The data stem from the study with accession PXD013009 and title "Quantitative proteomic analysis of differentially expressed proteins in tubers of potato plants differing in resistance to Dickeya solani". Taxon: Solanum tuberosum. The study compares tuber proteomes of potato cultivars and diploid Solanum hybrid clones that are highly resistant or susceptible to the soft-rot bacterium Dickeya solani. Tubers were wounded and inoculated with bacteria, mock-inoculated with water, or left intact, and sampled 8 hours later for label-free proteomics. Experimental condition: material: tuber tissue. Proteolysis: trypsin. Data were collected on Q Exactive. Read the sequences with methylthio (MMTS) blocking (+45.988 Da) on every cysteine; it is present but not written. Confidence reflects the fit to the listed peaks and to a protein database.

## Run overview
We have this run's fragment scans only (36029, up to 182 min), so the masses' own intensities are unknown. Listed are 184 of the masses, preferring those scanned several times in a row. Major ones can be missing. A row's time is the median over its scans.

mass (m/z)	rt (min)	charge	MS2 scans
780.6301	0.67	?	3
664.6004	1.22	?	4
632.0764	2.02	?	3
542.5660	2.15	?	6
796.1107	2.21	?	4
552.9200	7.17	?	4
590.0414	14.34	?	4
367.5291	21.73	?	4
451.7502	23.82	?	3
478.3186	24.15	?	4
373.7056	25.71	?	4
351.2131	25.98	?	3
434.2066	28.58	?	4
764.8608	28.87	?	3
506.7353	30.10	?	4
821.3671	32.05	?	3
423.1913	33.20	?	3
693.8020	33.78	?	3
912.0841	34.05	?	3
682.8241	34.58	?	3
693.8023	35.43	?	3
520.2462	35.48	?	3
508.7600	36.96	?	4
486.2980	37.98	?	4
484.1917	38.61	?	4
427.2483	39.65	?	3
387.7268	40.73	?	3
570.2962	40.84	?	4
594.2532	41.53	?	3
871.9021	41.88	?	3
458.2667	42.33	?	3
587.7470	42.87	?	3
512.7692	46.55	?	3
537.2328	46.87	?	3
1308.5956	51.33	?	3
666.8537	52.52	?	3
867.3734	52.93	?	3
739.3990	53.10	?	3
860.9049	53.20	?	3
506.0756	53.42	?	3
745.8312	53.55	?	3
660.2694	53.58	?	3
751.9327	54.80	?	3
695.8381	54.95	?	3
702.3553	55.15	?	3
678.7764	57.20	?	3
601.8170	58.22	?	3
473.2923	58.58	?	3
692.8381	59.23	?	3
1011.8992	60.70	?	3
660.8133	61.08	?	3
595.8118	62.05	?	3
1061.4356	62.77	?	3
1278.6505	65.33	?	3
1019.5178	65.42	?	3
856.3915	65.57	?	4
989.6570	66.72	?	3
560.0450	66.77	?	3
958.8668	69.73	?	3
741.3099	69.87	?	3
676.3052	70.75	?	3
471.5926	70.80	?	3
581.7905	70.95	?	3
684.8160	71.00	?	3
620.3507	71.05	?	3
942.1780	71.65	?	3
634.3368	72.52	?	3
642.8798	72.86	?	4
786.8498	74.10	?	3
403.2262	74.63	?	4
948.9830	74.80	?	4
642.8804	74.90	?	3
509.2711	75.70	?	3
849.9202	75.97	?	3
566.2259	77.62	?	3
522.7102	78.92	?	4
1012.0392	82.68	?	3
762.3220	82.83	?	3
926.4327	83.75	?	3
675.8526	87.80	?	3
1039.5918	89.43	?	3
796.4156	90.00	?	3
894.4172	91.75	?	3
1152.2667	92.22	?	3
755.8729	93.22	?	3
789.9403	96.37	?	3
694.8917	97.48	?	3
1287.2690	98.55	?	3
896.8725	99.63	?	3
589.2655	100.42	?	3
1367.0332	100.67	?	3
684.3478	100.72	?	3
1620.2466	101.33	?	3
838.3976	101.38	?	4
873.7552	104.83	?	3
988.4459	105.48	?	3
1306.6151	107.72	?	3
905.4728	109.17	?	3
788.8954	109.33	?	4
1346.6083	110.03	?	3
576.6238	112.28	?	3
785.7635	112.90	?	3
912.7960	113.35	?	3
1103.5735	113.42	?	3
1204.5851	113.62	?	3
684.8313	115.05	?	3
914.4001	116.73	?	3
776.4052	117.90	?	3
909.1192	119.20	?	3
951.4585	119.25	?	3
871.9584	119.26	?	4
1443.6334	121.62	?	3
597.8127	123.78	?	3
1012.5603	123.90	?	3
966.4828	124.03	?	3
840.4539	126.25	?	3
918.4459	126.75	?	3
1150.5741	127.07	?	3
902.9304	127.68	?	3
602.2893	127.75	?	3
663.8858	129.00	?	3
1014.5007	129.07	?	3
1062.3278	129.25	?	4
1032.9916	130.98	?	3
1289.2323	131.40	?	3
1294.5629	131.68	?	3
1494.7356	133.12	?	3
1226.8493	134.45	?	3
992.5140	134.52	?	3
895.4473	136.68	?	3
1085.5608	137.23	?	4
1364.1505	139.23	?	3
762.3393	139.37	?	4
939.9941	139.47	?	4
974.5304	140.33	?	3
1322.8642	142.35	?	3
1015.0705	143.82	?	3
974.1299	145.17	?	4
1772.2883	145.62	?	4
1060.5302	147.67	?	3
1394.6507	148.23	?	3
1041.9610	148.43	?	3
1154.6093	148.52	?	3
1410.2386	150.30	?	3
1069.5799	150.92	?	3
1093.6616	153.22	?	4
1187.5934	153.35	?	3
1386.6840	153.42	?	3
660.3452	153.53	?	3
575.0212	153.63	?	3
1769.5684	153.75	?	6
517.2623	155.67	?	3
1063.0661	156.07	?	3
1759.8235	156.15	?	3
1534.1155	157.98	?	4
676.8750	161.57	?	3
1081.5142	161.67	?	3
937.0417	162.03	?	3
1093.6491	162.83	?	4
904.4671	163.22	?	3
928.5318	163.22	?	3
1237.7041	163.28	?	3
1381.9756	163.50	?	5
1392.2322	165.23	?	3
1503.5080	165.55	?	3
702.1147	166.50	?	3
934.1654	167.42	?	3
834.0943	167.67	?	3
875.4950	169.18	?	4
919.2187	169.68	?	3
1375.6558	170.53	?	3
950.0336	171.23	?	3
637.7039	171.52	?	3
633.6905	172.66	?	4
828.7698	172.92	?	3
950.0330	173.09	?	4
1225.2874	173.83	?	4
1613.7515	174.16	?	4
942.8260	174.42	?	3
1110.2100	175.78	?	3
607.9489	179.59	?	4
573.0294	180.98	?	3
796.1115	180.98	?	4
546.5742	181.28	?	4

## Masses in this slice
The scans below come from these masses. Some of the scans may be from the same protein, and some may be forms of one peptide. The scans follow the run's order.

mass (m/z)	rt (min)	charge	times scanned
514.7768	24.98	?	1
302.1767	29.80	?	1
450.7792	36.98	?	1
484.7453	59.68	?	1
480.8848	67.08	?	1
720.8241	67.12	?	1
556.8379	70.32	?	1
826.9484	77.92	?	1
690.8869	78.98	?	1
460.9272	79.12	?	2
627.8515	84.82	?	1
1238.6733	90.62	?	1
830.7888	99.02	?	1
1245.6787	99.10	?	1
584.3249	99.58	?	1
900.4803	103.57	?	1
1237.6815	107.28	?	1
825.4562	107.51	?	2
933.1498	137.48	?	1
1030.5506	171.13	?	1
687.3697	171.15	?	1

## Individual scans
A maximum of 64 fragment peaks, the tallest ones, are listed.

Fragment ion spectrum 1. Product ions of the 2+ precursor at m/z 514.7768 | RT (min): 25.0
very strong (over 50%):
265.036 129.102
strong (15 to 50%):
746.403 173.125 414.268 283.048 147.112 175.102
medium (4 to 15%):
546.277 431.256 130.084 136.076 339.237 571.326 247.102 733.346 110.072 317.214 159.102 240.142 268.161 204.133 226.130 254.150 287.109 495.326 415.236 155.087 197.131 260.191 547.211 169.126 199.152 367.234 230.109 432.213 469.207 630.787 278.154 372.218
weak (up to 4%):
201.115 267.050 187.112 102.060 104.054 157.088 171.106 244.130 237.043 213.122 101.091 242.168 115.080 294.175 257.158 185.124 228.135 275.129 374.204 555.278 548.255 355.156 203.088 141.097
Ions assigned: 147.112: y1 +K, 278.154: y2 +M, 571.326: y5 +PPV, 555.278: b5, 129.102: y1-H2O, 104.054: immonium M
Proposed peptide: KEEAPPVMK - 90%
Source protein: HMA domain-containing protein (Q2PYX2)

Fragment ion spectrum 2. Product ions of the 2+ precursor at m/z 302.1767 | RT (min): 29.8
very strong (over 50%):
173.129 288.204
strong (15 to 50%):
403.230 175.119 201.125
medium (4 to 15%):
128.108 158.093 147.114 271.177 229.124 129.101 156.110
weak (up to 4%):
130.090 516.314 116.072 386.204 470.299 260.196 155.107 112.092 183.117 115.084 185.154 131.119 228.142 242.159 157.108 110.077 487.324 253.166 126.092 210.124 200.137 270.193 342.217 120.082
Ions assigned: no ion series assigned
Proposed peptide: no confident match

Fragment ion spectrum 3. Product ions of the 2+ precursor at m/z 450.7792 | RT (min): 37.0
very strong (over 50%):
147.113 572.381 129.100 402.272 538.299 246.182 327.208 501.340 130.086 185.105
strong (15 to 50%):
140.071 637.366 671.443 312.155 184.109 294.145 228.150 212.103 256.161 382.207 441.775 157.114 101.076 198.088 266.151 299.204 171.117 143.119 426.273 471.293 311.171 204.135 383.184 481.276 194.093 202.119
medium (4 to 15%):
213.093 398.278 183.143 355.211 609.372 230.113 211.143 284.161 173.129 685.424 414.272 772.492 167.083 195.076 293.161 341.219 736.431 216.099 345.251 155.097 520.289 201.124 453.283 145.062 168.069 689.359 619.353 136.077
Ions assigned: 147.113: y1 +K, 246.182: y2 +V, 345.251: y3 +V, 402.272: y4 +G, 501.340: y5 +V, 572.381: y6 +A, 671.443: y7 +V, 772.492: y8 +T, 230.113: b2 +QT, 130.086: y1-NH3, 212.103: b2-H2O, 311.171: b3-H2O, 312.155: b3-NH3, 382.207: b4-H2O, 481.276: b5-H2O, 538.299: b6-H2O, 637.366: b7-H2O, 736.431: b8-H2O, 202.119: a2, 441.775: precursor-H2O^2+, 173.129: TV-CO internal, 201.124: TV internal
Proposed peptide: QTVAVGVVK - 99%
Source protein: Elongation factor 1 alpha (A0AAU6W6S9)

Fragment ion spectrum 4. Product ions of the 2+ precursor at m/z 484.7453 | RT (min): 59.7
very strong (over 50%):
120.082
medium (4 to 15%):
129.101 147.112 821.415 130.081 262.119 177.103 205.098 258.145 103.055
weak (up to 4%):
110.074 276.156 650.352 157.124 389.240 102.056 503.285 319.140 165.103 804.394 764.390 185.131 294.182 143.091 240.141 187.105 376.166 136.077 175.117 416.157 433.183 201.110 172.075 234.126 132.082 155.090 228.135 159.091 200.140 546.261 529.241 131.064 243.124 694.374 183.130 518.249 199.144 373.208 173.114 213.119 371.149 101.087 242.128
Ions assigned: 147.112: y1 +K, 276.156: y2 +E, 389.240: y3 +I, 503.285: y4 +N, 650.352: y5 +F, 764.390: y6 +N, 821.415: y7 +G, 205.098: b2 +FG, 319.140: b3 +N, 129.101: y1-H2O, 258.145: y2-H2O, 804.394: y7-NH3, 177.103: a2, 200.140: NI-CO internal, 228.135: NI internal, 234.126: NF-CO internal, 262.119: NF internal, 433.183: GNFN internal, 102.056: immonium E, 120.082: immonium F
Proposed peptide: FGNFNIEK - 99%
Source protein: Glutathione S-transferase (KY290_011643, A0ABQ7W1A1)

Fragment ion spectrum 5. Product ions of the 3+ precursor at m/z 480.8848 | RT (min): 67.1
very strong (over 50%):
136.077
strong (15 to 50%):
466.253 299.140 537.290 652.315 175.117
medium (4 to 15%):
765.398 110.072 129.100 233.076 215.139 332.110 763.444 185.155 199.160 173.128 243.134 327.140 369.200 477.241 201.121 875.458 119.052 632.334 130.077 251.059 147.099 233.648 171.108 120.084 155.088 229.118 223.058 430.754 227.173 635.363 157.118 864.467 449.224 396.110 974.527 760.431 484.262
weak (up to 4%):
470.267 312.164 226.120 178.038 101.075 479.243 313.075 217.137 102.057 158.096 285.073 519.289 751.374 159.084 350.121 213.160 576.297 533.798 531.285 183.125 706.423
Ions assigned: 175.117: y1 +R, 369.200: y3 +GH, 466.253: y4 +P, 537.290: y5 +A, 652.315: y6 +D, 765.398: y7 +I, 864.467: y8 +V, 449.224: y4-NH3, 299.140: a2, 173.128: TV-CO internal, 201.121: TV internal, 213.160: VI internal, 226.120: APG internal, 229.118: ID internal, 332.110: CTV-H2O internal, 350.121: CTV internal, 110.072: immonium H, 136.077: immonium Y
Proposed peptide: YYCTVIDAPGHR - 99%
Source protein: Elongation factor 1 alpha (A0AAU6W6S9)

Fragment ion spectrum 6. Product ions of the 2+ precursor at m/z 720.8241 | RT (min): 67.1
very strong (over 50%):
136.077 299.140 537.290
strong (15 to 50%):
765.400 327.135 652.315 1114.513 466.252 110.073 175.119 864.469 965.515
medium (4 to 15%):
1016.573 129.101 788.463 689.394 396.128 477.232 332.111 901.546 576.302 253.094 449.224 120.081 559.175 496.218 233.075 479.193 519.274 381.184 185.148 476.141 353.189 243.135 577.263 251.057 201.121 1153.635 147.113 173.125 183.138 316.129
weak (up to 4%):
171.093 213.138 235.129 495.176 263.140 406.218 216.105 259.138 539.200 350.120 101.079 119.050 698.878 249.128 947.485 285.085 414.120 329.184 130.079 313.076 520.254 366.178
The same neutral mass as scan 5, at another charge and at about the same time. Shared peaks include scan 5's y1, y4, y5, y6, y7 and y8.
Ions assigned: 175.119: y1 +R, 466.252: y4 +PGH, 537.290: y5 +A, 652.315: y6 +D, 765.400: y7 +I, 864.469: y8 +V, 965.515: y9 +T, 1114.513: y10 +C, 327.135: b2 +YY, 449.224: y4-NH3, 299.140: a2, 201.121: TV internal, 332.111: CTV-H2O internal, 350.120: CTV internal, 110.073: immonium H, 136.077: immonium Y
Proposed peptide: YYCTVIDAPGHR - 99%
Source protein: Elongation factor 1 alpha (A0AAU6W6S9)

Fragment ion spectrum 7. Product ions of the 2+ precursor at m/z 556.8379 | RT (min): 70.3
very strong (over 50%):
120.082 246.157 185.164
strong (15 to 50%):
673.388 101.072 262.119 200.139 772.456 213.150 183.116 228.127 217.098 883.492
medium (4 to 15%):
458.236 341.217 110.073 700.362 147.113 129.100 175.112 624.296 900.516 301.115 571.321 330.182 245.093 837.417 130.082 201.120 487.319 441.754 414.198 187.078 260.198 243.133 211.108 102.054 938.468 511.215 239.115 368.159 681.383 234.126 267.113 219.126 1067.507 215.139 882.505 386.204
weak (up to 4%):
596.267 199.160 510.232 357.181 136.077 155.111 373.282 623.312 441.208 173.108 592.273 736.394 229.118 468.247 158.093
Ions assigned: 147.113: y1 +K, 260.198: y2 +L, 373.282: y3 +L, 772.456: y7, 900.516: y8 +Q, 341.217: b3 +IVQ, 882.505: y8-H2O, 883.492: y8-NH3, 441.754: y8-H2O^2+, 185.164: a2, 101.072: immonium Q
Proposed peptide: IVQNGDILLK - 99%
Source protein: Acyl-CoA dehydrogenase (LOC102579351, M1ARF6)
Probably mixed in: FNIEVETHEIPDAR [z=3] - 246.157: y2, 262.119: b2, 458.236: y4, 571.321: y5, 700.362: y6, 837.417: y7, 938.468: y8, 1067.507: y9

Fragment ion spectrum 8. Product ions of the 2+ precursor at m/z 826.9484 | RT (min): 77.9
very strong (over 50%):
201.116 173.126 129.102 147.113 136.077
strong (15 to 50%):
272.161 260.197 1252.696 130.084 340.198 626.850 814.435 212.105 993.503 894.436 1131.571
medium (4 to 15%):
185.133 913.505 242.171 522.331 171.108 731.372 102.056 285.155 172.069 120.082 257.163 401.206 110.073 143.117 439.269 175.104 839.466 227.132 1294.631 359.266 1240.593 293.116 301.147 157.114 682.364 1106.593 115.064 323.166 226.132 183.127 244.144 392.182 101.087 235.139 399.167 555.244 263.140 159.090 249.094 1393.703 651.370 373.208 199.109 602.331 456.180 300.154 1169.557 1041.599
Ions assigned: 147.113: y1 +K, 260.197: y2 +L, 359.266: y3 +V, 522.331: y4 +Y, 651.370: y5 +E, 814.435: y6 +Y, 913.505: y7 +V, 1041.599: y8 +K, 1252.696: y10 +PN, 626.850: y10^2+, 272.161: b3 +SLA, 401.206: b4 +E, 839.466: b8, 1131.571: b10 +YE, 1294.631: b11 +Y, 1393.703: b12 +V, 129.102: y1-H2O, 682.364: y11-H2O^2+, 373.208: a4, 212.105: PN internal, 263.140: VY internal, 293.116: YE internal, 340.198: PNK internal, 392.182: VYE internal, 439.269: PNKV internal, 456.180: YEY internal, 555.244: VYEY internal, 602.331: PNKVY internal, 731.372: PNKVYE internal, 102.056: immonium E, 136.077: immonium Y
Proposed peptide: SLAEPNKVYEYVLK - 99%
Source protein: Glutathione S-transferase (KY290_011643, A0ABQ7W1A1)

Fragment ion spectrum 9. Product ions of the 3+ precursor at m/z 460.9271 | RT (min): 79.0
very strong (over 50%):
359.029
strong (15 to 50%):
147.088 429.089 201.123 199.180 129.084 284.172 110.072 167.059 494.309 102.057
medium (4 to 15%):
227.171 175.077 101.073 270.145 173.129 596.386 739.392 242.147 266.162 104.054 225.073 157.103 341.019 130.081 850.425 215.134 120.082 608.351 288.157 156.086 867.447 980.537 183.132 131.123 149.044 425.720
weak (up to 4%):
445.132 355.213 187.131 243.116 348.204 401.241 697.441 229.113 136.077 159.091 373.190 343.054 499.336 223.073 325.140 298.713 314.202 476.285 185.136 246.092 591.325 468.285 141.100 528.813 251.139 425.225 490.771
Ions assigned: 284.172: y2 +HK, 494.309: y4 +PI, 608.351: y5 +N, 739.392: y6 +M, 867.447: y7 +Q, 980.537: y8 +L, 490.771: y8^2+, 288.157: b3 +SSL, 401.241: b4 +L, 266.162: y2-H2O, 591.325: y5-NH3, 850.425: y7-NH3, 425.720: y7-NH3^2+, 270.145: b3-H2O, 348.204: PIH internal, 373.190: LQM internal, 104.054: immonium M, 110.072: immonium H
Proposed peptide: SSLLLQMNPIHK - 99%
Source protein: Glutathione S-transferase (KY290_011643, A0ABQ7W1A1)

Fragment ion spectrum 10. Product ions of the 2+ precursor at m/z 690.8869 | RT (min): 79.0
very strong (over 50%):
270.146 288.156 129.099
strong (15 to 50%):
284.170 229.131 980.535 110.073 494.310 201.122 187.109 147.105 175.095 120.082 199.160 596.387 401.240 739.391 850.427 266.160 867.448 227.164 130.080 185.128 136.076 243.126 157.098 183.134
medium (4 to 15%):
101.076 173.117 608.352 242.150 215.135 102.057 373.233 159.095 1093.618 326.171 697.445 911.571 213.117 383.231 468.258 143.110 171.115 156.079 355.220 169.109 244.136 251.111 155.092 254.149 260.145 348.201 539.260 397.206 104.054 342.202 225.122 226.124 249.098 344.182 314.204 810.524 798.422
The same neutral mass as scan 9, at another charge and at about the same time. Recurring here: that scan's b3, b4, y2, y4, y5, y6, y7 and y8.
Ions assigned: 284.170: y2 +HK, 494.310: y4 +PI, 608.352: y5 +N, 739.391: y6 +M, 867.448: y7 +Q, 980.535: y8 +L, 1093.618: y9 +L, 288.156: b3 +SSL, 401.240: b4 +L, 266.160: y2-H2O, 850.427: y7-NH3, 270.146: b3-H2O, 383.231: b4-H2O, 348.201: PIH internal, 104.054: immonium M, 110.073: immonium H
Proposed peptide: SSLLLQMNPIHK - 99%
Source protein: Glutathione S-transferase (KY290_011643, A0ABQ7W1A1)

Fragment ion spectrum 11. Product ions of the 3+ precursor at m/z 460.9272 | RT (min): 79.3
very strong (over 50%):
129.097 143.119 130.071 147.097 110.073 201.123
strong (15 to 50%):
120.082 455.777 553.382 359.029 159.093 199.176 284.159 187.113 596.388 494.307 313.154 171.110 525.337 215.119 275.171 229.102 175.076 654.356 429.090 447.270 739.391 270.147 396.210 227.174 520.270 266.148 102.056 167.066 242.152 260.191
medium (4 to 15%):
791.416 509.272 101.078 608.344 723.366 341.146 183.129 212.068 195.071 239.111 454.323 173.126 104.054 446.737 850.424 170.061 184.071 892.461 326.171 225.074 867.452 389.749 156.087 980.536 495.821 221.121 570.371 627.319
The same precursor as scan 9 and at about the same time. The peaks in common include scan 9's y4, y5, y6, y7 and y8.
Ions assigned: 494.307: y4, 608.344: y5 +N, 739.391: y6 +M, 867.452: y7 +Q, 980.536: y8 +L, 850.424: y7-NH3, 270.147: b3-H2O, 104.054: immonium M, 110.073: immonium H
Proposed peptide: SSLLLQMNPIHK - 90%
Source protein: Glutathione S-transferase (KY290_011643, A0ABQ7W1A1)

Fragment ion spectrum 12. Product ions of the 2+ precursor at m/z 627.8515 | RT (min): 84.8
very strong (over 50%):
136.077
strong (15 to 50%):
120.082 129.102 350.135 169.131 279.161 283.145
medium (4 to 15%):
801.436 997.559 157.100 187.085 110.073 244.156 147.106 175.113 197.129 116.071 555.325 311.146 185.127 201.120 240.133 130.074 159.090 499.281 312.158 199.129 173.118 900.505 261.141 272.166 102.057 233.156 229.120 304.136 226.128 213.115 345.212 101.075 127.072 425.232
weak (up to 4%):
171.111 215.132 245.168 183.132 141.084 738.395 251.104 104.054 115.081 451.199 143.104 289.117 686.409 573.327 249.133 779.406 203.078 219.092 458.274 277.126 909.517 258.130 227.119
Ions assigned: 345.212: y3 +TPK, 573.327: y5 +LD, 686.409: y6 +I, 801.436: y7 +D, 900.505: y8 +V, 997.559: y9 +P, 499.281: y9^2+, 129.102: y1-H2O, 240.133: b3-H2O
Proposed peptide: GSIPVDILDTPK - 90%
Source protein: Small heat stress protein class CIII (LOC102591190, M1AIV3)

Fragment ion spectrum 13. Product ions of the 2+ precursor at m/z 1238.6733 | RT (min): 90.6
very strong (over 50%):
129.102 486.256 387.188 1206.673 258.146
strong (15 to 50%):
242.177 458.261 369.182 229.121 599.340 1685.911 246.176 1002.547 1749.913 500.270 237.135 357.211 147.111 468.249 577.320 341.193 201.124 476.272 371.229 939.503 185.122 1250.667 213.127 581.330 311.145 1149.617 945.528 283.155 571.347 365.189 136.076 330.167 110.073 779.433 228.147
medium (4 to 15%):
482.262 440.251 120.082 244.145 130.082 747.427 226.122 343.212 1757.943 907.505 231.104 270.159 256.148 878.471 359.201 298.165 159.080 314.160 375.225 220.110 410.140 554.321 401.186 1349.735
Ions assigned: 147.111: y1 +K, 375.225: y3 +EV, 476.272: y4 +T, 577.320: y5 +T, 747.427: y7 +GL, 945.528: y9 +PT, 1002.547: y10 +G, 1149.617: y11 +F, 1250.667: y12 +T, 1349.735: y13 +V, 1749.913: y17, 939.503: y18^2+ +K, 229.121: b2 +VE, 330.167: b3 +T, 387.188: b4 +G, 486.256: b5 +V, 599.340: b6 +I, 129.102: y1-H2O, 357.211: y3-H2O, 458.261: y4-H2O, 1685.911: y17-CH4SO, 907.505: y18-CH4SO^2+, 369.182: b4-H2O, 468.249: b5-H2O, 581.330: b6-H2O, 201.124: a2, 571.347: a6, 1206.673: precursor-CH4SO^2+, 258.146: TGV internal, 371.229: TGVI internal, 401.186: PGM[Oxidation]V internal, 120.082: immonium F
Proposed peptide: VETGVIKPGM[Oxidation]VVTFGPTGLTTEVK - 98%
Source protein: Elongation factor 1 alpha (A0AAU6W6S9)

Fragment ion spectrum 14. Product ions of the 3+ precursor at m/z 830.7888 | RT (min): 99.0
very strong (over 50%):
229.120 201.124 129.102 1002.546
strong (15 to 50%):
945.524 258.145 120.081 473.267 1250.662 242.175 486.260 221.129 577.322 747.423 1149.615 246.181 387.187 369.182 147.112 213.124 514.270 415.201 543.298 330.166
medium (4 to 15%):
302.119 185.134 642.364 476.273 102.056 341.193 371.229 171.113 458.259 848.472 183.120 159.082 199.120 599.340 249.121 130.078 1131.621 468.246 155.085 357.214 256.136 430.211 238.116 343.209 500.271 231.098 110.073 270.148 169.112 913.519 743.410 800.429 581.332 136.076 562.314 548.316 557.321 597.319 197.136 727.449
Ions assigned: 147.112: y1 +K, 246.181: y2 +V, 476.273: y4 +TE, 577.322: y5 +T, 747.423: y7 +GL, 848.472: y8 +T, 945.524: y9 +P, 473.267: y9^2+, 1002.546: y10 +G, 1149.615: y11 +F, 1250.662: y12 +T, 1131.621: y22^2+, 229.120: b2 +VE, 330.166: b3 +T, 387.187: b4 +G, 486.260: b5 +V, 599.340: b6 +I, 129.102: y1-H2O, 357.214: y3-H2O, 458.259: y4-H2O, 468.246: b5-H2O, 581.332: b6-H2O, 562.314: b11-H2O^2+, 201.124: a2, 171.113: GL internal, 221.129: TF-CO internal, 231.098: ET internal, 249.121: TF internal, 258.145: TGV internal, 302.119: PGM[Oxidation] internal, 371.229: TGVI internal, 415.201: PGM[Oxidation]L internal, 430.211: KPGM[Oxidation] internal, 514.270: PGM[Oxidation]LV internal, 102.056: immonium E, 120.081: immonium F
Proposed peptide: VETGVIKPGM[Oxidation]LVTFGPTGLTTEVK - 98%
Source protein: a variant or close relative of Elongation factor 1 alpha (A0AAU6W6S9)

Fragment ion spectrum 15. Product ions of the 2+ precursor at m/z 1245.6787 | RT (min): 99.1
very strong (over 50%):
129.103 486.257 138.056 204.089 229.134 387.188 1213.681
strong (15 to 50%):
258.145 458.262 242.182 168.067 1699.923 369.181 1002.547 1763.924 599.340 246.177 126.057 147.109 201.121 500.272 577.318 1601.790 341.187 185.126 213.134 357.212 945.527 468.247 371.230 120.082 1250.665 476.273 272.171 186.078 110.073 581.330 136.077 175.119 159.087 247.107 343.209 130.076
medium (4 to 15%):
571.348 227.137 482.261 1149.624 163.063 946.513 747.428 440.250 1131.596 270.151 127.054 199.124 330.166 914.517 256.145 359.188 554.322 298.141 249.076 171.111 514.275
The same neutral mass as scan 14, in a different charge state and at about the same time. The peaks in common include scan 14's b6, y4, y5, y7, y9, y10, y11 and y12.
Ions assigned: 476.273: y4, 577.318: y5 +T, 747.428: y7 +GL, 945.527: y9 +PT, 1002.547: y10 +G, 1149.624: y11 +F, 1250.665: y12 +T, 1763.924: y17, 946.513: y18^2+ +K, 330.166: b3 +VET, 387.188: b4 +G, 486.257: b5 +V, 599.340: b6 +I, 129.103: y1-H2O, 357.212: y3-H2O, 458.262: y4-H2O, 1131.596: y11-H2O, 1699.923: y17-CH4SO, 914.517: y18-CH4SO^2+, 369.181: b4-H2O, 468.247: b5-H2O, 581.330: b6-H2O, 201.121: a2, 571.348: a6, 1213.681: precursor-CH4SO^2+, 258.145: TGV internal, 371.230: TGVI internal, 120.082: immonium F
Proposed peptide: VETGVIKPGM[Oxidation]LVTFGPTGLTTEVK - 98%
Source protein: a variant or close relative of Elongation factor 1 alpha (A0AAU6W6S9)

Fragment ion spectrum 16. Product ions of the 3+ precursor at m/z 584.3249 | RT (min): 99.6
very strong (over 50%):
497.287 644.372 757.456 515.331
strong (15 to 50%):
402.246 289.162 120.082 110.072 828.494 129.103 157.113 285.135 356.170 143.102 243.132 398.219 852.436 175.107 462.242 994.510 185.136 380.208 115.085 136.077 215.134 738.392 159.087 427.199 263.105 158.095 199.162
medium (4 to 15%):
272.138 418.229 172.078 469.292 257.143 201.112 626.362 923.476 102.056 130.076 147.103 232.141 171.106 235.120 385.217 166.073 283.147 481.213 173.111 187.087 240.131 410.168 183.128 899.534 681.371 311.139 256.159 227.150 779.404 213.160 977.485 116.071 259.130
Ions assigned: 232.141: y2 +GR, 289.162: y3 +G, 402.246: y4 +I, 515.331: y5 +L, 644.372: y6 +E, 757.456: y7 +I, 828.494: y8 +A, 899.534: y9 +A, 285.135: b2 +HF, 398.219: b3 +L, 497.287: b4 +V, 681.371: b6 +PS, 738.392: b7 +G, 852.436: b8 +N, 923.476: b9 +A, 462.242: b9^2+, 994.510: b10 +A, 272.138: y3-NH3, 385.217: y4-NH3, 626.362: y6-H2O, 380.208: b3-H2O, 977.485: b10-NH3, 257.143: a2, 469.292: a4, 213.160: LV internal, 243.132: IE internal, 102.056: immonium E, 110.072: immonium H, 120.082: immonium F
Proposed peptide: HFLVPSGNAAIELIGGR - 99%
Source protein: DUF642 domain-containing protein (KY290_020899, A0ABQ7UZZ6)

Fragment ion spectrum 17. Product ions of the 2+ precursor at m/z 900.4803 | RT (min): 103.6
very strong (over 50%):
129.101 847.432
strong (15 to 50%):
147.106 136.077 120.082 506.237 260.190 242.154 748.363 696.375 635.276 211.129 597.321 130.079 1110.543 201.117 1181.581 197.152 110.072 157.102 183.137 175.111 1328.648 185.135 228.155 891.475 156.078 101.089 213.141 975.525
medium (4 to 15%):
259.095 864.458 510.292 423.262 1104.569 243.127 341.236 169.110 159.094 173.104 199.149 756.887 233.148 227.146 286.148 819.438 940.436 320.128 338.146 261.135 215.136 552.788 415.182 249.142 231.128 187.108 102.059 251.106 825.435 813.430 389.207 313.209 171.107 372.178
Ions assigned: 423.262: y3 +YLK, 510.292: y4 +S, 597.321: y5 +S, 825.435: y7 +EV, 506.237: b4, 635.276: b5 +E, 748.363: b6 +I, 847.432: b7 +V, 975.525: b8 +K, 1104.569: b9 +E, 552.788: b9^2+, 129.101: y1-H2O, 696.375: y12-H2O^2+, 819.438: a7, 891.475: precursor-H2O^2+, 136.077: immonium Y
Proposed peptide: ARYDEIVKEVSSYLK - 99%
Source protein: Elongation factor 1 alpha (A0AAU6W6S9)

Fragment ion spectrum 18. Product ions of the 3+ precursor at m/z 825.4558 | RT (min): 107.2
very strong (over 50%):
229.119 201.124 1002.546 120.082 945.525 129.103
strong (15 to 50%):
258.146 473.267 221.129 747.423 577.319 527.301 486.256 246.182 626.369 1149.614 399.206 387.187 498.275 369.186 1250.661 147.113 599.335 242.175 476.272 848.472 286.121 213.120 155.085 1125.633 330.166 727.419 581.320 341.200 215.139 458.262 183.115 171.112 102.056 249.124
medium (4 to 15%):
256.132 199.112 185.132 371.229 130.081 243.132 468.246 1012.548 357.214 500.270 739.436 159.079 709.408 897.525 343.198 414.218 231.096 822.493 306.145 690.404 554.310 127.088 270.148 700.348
Compared with scan 15, the neutral mass is about 16.00 Da lighter. Recurring here: scan 15's b6, y4, y5, y7, y9, y10, y11 and y12.
Ions assigned: 147.113: y1 +K, 246.182: y2 +V, 476.272: y4 +TE, 577.319: y5 +T, 690.404: y6 +L, 747.423: y7 +G, 848.472: y8 +T, 945.525: y9 +P, 473.267: y9^2+, 1002.546: y10 +G, 1149.614: y11 +F, 1250.661: y12 +T, 229.119: b2 +VE, 330.166: b3 +T, 387.187: b4 +G, 486.256: b5 +V, 599.335: b6 +I, 1012.548: b10, 1125.633: b11 +L, 129.103: y1-H2O, 357.214: y3-H2O, 458.262: y4-H2O, 468.246: b5-H2O, 554.310: b11-H2O^2+, 201.124: a2, 171.112: GL internal, 215.139: LT internal, 221.129: TF-CO internal, 231.096: ET internal, 249.124: TF internal, 258.146: TGV internal, 286.121: PGM internal, 306.145: TFG internal, 371.229: TGVI internal, 399.206: PGML internal, 414.218: KPGM internal, 498.275: PGMLV internal, 102.056: immonium E, 120.082: immonium F
Proposed peptide: VETGVIKPGMLVTFGPTGLTTEVK - 99%
Source protein: a variant or close relative of Elongation factor 1 alpha (A0AAU6W6S9)

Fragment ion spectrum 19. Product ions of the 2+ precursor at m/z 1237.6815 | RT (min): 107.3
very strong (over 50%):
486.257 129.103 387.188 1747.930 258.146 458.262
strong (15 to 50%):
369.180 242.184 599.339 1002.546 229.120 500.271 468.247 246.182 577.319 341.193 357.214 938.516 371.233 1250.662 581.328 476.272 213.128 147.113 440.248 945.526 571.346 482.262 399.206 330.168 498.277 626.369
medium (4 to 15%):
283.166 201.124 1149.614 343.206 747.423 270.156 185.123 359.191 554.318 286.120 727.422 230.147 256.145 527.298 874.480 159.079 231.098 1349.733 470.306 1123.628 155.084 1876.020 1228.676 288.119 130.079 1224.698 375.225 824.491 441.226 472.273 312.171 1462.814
Same neutral mass as scan 18, in a different charge state and at about the same time. Recurring here: that scan's y2, y4, y5, y7, y9, y10, y11 and y12.
Ions assigned: 147.113: y1 +K, 246.182: y2 +V, 375.225: y3 +E, 476.272: y4 +T, 577.319: y5 +T, 747.423: y7 +GL, 945.526: y9 +PT, 1002.546: y10 +G, 1149.614: y11 +F, 1250.662: y12 +T, 1349.733: y13 +V, 1462.814: y14 +L, 1747.930: y17 +PGM, 1876.020: y18 +K, 938.516: y18^2+, 1123.628: y22^2+, 229.120: b2 +VE, 330.168: b3 +T, 387.188: b4 +G, 486.257: b5 +V, 599.339: b6 +I, 824.491: b8 +KP, 1224.698: b12, 129.103: y1-H2O, 357.214: y3-H2O, 458.262: y4-H2O, 369.180: b4-H2O, 468.247: b5-H2O, 581.328: b6-H2O, 201.124: a2, 359.191: a4, 571.346: a6, 1228.676: precursor-H2O^2+, 231.098: ET internal, 242.184: IK internal, 258.146: TGV internal, 286.120: PGM internal, 288.119: ETG internal, 399.206: PGML internal, 498.277: PGMLV internal
Proposed peptide: VETGVIKPGMLVTFGPTGLTTEVK - 99%
Source protein: a variant or close relative of Elongation factor 1 alpha (A0AAU6W6S9)

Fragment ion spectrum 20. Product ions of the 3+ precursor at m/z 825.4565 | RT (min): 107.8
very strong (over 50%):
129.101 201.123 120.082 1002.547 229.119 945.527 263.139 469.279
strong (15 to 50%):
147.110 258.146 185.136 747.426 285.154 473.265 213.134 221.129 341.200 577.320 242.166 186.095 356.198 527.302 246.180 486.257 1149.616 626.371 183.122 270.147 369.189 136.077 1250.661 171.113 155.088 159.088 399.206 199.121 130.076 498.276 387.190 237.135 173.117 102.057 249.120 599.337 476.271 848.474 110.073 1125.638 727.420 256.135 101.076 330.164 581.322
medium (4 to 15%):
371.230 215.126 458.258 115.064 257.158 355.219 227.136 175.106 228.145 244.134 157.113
The same neutral mass as scan 19, in a different charge state. The peaks in common include that scan's y2, y4, y5, y7, y9, y10, y11 and y12.
Ions assigned: 147.110: y1 +K, 246.180: y2 +V, 476.271: y4 +TE, 577.320: y5 +T, 747.426: y7 +GL, 848.474: y8 +T, 945.527: y9 +P, 473.265: y9^2+, 1002.547: y10 +G, 1149.616: y11 +F, 1250.661: y12 +T, 229.119: b2 +VE, 330.164: b3 +T, 387.190: b4 +G, 486.257: b5 +V, 599.337: b6 +I, 1125.638: b11, 129.101: y1-H2O, 458.258: y4-H2O, 581.322: b6-H2O, 355.219: b7-H2O^2+, 201.123: a2, 171.113: GL internal, 258.146: TGV internal, 371.230: TGVI internal, 399.206: PGML internal, 498.276: PGMLV internal, 120.082: immonium F
Proposed peptide: VETGVIKPGMLVTFGPTGLTTEVK - 99%
Source protein: a variant or close relative of Elongation factor 1 alpha (A0AAU6W6S9)

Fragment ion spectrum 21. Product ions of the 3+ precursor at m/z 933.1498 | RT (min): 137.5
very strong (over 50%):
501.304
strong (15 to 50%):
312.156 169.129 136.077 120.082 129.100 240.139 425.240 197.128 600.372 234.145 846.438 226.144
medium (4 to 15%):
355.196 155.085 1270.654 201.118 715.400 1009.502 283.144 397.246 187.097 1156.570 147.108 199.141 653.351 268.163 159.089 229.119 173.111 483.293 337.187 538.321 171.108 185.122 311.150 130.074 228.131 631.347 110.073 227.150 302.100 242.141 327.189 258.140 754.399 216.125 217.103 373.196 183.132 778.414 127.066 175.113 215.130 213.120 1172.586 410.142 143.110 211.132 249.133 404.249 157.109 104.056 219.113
Ions assigned: 234.145: y2 +SK, 404.249: y4 +GL, 501.304: y5 +P, 600.372: y6 +V, 715.400: y7 +D, 846.438: y8 +M, 1009.502: y9 +Y, 1156.570: y10 +F, 1172.586: y20^2+, 1270.654: y22^2+ +PV, 355.196: b4, 129.100: y1-H2O, 483.293: y5-H2O, 337.187: b4-H2O, 197.128: PV internal, 229.119: DI internal, 312.156: PVD internal, 397.246: SIPV internal, 425.240: IPVD internal, 538.321: PVDIL internal, 631.347: PKEYI internal, 653.351: PVDILD internal, 778.414: PKEYIF internal, 120.082: immonium F, 136.077: immonium Y
Proposed peptide: GSIPVDILDTPKEYIFYMDVPGLSK - 90%
Source protein: Small heat stress protein class CIII (LOC102591190, M1AIV3)

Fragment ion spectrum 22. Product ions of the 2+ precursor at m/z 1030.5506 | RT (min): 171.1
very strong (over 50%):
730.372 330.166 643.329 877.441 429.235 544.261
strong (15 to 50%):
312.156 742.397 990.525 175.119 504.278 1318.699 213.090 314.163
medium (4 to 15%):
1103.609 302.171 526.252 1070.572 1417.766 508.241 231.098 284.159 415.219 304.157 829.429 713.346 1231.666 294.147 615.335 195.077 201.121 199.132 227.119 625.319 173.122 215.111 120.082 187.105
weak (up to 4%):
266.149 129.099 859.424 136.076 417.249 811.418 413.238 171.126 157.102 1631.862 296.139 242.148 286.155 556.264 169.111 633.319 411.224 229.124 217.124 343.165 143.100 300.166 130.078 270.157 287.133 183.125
Ions assigned: 175.119: y1 +R, 417.249: y3 +IE, 504.278: y4 +S, 633.319: y5 +E, 730.372: y6 +P, 877.441: y7 +F, 990.525: y8 +L, 1103.609: y9 +L, 1231.666: y10 +Q, 1318.699: y11 +S, 1417.766: y12 +V, 1631.862: y14 +DV, 231.098: b2 +[Acetyl]-ST, 330.166: b3 +V, 429.235: b4 +V, 544.261: b5 +D, 643.329: b6 +V, 742.397: b7 +V, 829.429: b8 +S, 1070.572: b10 +QL, 287.133: y2-NH3, 713.346: y6-NH3, 859.424: y7-H2O, 312.156: b3-H2O, 411.224: b4-H2O, 526.252: b5-H2O, 625.319: b6-H2O, 811.418: b8-H2O, 302.171: a3, 615.335: a6, 242.148: QL internal, 413.238: VVDV internal, 415.219: TVVD internal, 556.264: PESIE internal, 120.082: immonium F
Proposed peptide: [Acetyl]-STVVDVVSQLLFPESIER - 99%
Source protein: Small heat stress protein class CIII (LOC102591190, M1AIV3)

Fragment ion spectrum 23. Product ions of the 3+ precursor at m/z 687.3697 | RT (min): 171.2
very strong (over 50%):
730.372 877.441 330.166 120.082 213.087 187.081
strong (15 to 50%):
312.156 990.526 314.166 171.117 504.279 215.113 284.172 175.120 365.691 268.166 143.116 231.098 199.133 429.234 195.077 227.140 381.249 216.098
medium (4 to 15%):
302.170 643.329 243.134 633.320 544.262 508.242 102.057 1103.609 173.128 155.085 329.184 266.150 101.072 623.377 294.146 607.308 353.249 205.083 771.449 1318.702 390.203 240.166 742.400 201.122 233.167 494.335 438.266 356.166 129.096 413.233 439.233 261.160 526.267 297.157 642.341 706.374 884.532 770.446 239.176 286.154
The same neutral mass as scan 22, at another charge and at about the same time. Shared peaks include that scan's y1, y4, y5, y6, y7, y8, y9 and y11.
Ions assigned: 175.120: y1 +R, 504.279: y4 +SIE, 633.320: y5 +E, 730.372: y6 +P, 365.691: y6^2+, 877.441: y7 +F, 990.526: y8 +L, 1103.609: y9 +L, 1318.702: y11 +SQ, 231.098: b2 +[Acetyl]-ST, 330.166: b3 +V, 429.234: b4 +V, 544.262: b5 +D, 643.329: b6 +V, 742.400: b7 +V, 286.154: y2-H2O, 213.087: b2-H2O, 312.156: b3-H2O, 102.057: a1, 302.170: a3, 173.128: TV-CO internal, 201.122: TV internal, 216.098: SQ internal, 233.167: LF-CO internal, 243.134: IE internal, 261.160: LF internal, 329.184: SQL internal, 101.072: immonium Q, 120.082: immonium F
Proposed peptide: [Acetyl]-STVVDVVSQLLFPESIER - 99%
Source protein: Small heat stress protein class CIII (LOC102591190, M1AIV3)

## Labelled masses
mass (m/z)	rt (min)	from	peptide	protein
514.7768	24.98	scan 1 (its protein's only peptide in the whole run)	KEEAPPVMK	HMA domain-containing protein (Q2PYX2) (rests on one peptide)
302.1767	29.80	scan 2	unknown	-
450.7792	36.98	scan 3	QTVAVGVVK	Elongation factor 1 alpha (A0AAU6W6S9)
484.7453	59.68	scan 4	FGNFNIEK	Glutathione S-transferase (A0ABQ7W1A1)
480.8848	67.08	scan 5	YYCTVIDAPGHR	Elongation factor 1 alpha (A0AAU6W6S9)
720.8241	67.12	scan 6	YYCTVIDAPGHR	Elongation factor 1 alpha (A0AAU6W6S9)
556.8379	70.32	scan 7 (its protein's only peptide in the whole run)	IVQNGDILLK	Acyl-CoA dehydrogenase (M1ARF6) (rests on one peptide)
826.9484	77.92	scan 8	SLAEPNKVYEYVLK	Glutathione S-transferase (A0ABQ7W1A1)
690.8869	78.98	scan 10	SSLLLQMNPIHK	Glutathione S-transferase (A0ABQ7W1A1)
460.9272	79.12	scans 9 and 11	SSLLLQMNPIHK	Glutathione S-transferase (A0ABQ7W1A1)
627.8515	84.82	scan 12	GSIPVDILDTPK	Small heat stress protein class CIII (M1AIV3)
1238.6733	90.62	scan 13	VETGVIKPGM[Oxidation]VVTFGPTGLTTEVK	Elongation factor 1 alpha (A0AAU6W6S9)
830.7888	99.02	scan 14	VETGVIKPGM[Oxidation]LVTFGPTGLTTEVK	a variant or close relative of Elongation factor 1 alpha (A0AAU6W6S9)
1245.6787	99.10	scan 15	VETGVIKPGM[Oxidation]LVTFGPTGLTTEVK	a variant or close relative of Elongation factor 1 alpha (A0AAU6W6S9)
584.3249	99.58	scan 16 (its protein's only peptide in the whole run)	HFLVPSGNAAIELIGGR	DUF642 domain-containing protein (A0ABQ7UZZ6) (rests on one peptide)
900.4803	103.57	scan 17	ARYDEIVKEVSSYLK	Elongation factor 1 alpha (A0AAU6W6S9)
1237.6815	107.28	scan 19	VETGVIKPGMLVTFGPTGLTTEVK	a variant or close relative of Elongation factor 1 alpha (A0AAU6W6S9)
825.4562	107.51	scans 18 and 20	VETGVIKPGMLVTFGPTGLTTEVK	a variant or close relative of Elongation factor 1 alpha (A0AAU6W6S9)
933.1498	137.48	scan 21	GSIPVDILDTPKEYIFYMDVPGLSK	Small heat stress protein class CIII (M1AIV3)
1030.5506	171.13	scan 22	[Acetyl]-STVVDVVSQLLFPESIER	Small heat stress protein class CIII (M1AIV3)
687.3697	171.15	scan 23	[Acetyl]-STVVDVVSQLLFPESIER	Small heat stress protein class CIII (M1AIV3)

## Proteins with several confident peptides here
- Scans 3, 5, 6, 13, 14, 15, 17, 18, 19 and 20: 5 peptides of Elongation factor 1 alpha (A0AAU6W6S9) or of its close relatives.
- Scans 4, 8, 9, 10 and 11: 3 peptides of Glutathione S-transferase (KY290_011643, A0ABQ7W1A1). These scans cover residues 41-52, 170-177 and 198-211 of its 219 residues.
- Scans 12, 21, 22 and 23: 3 peptides of Small heat stress protein class CIII (LOC102591190, M1AIV3). These scans cover residues 2-19 and 34-58 of its 147 residues.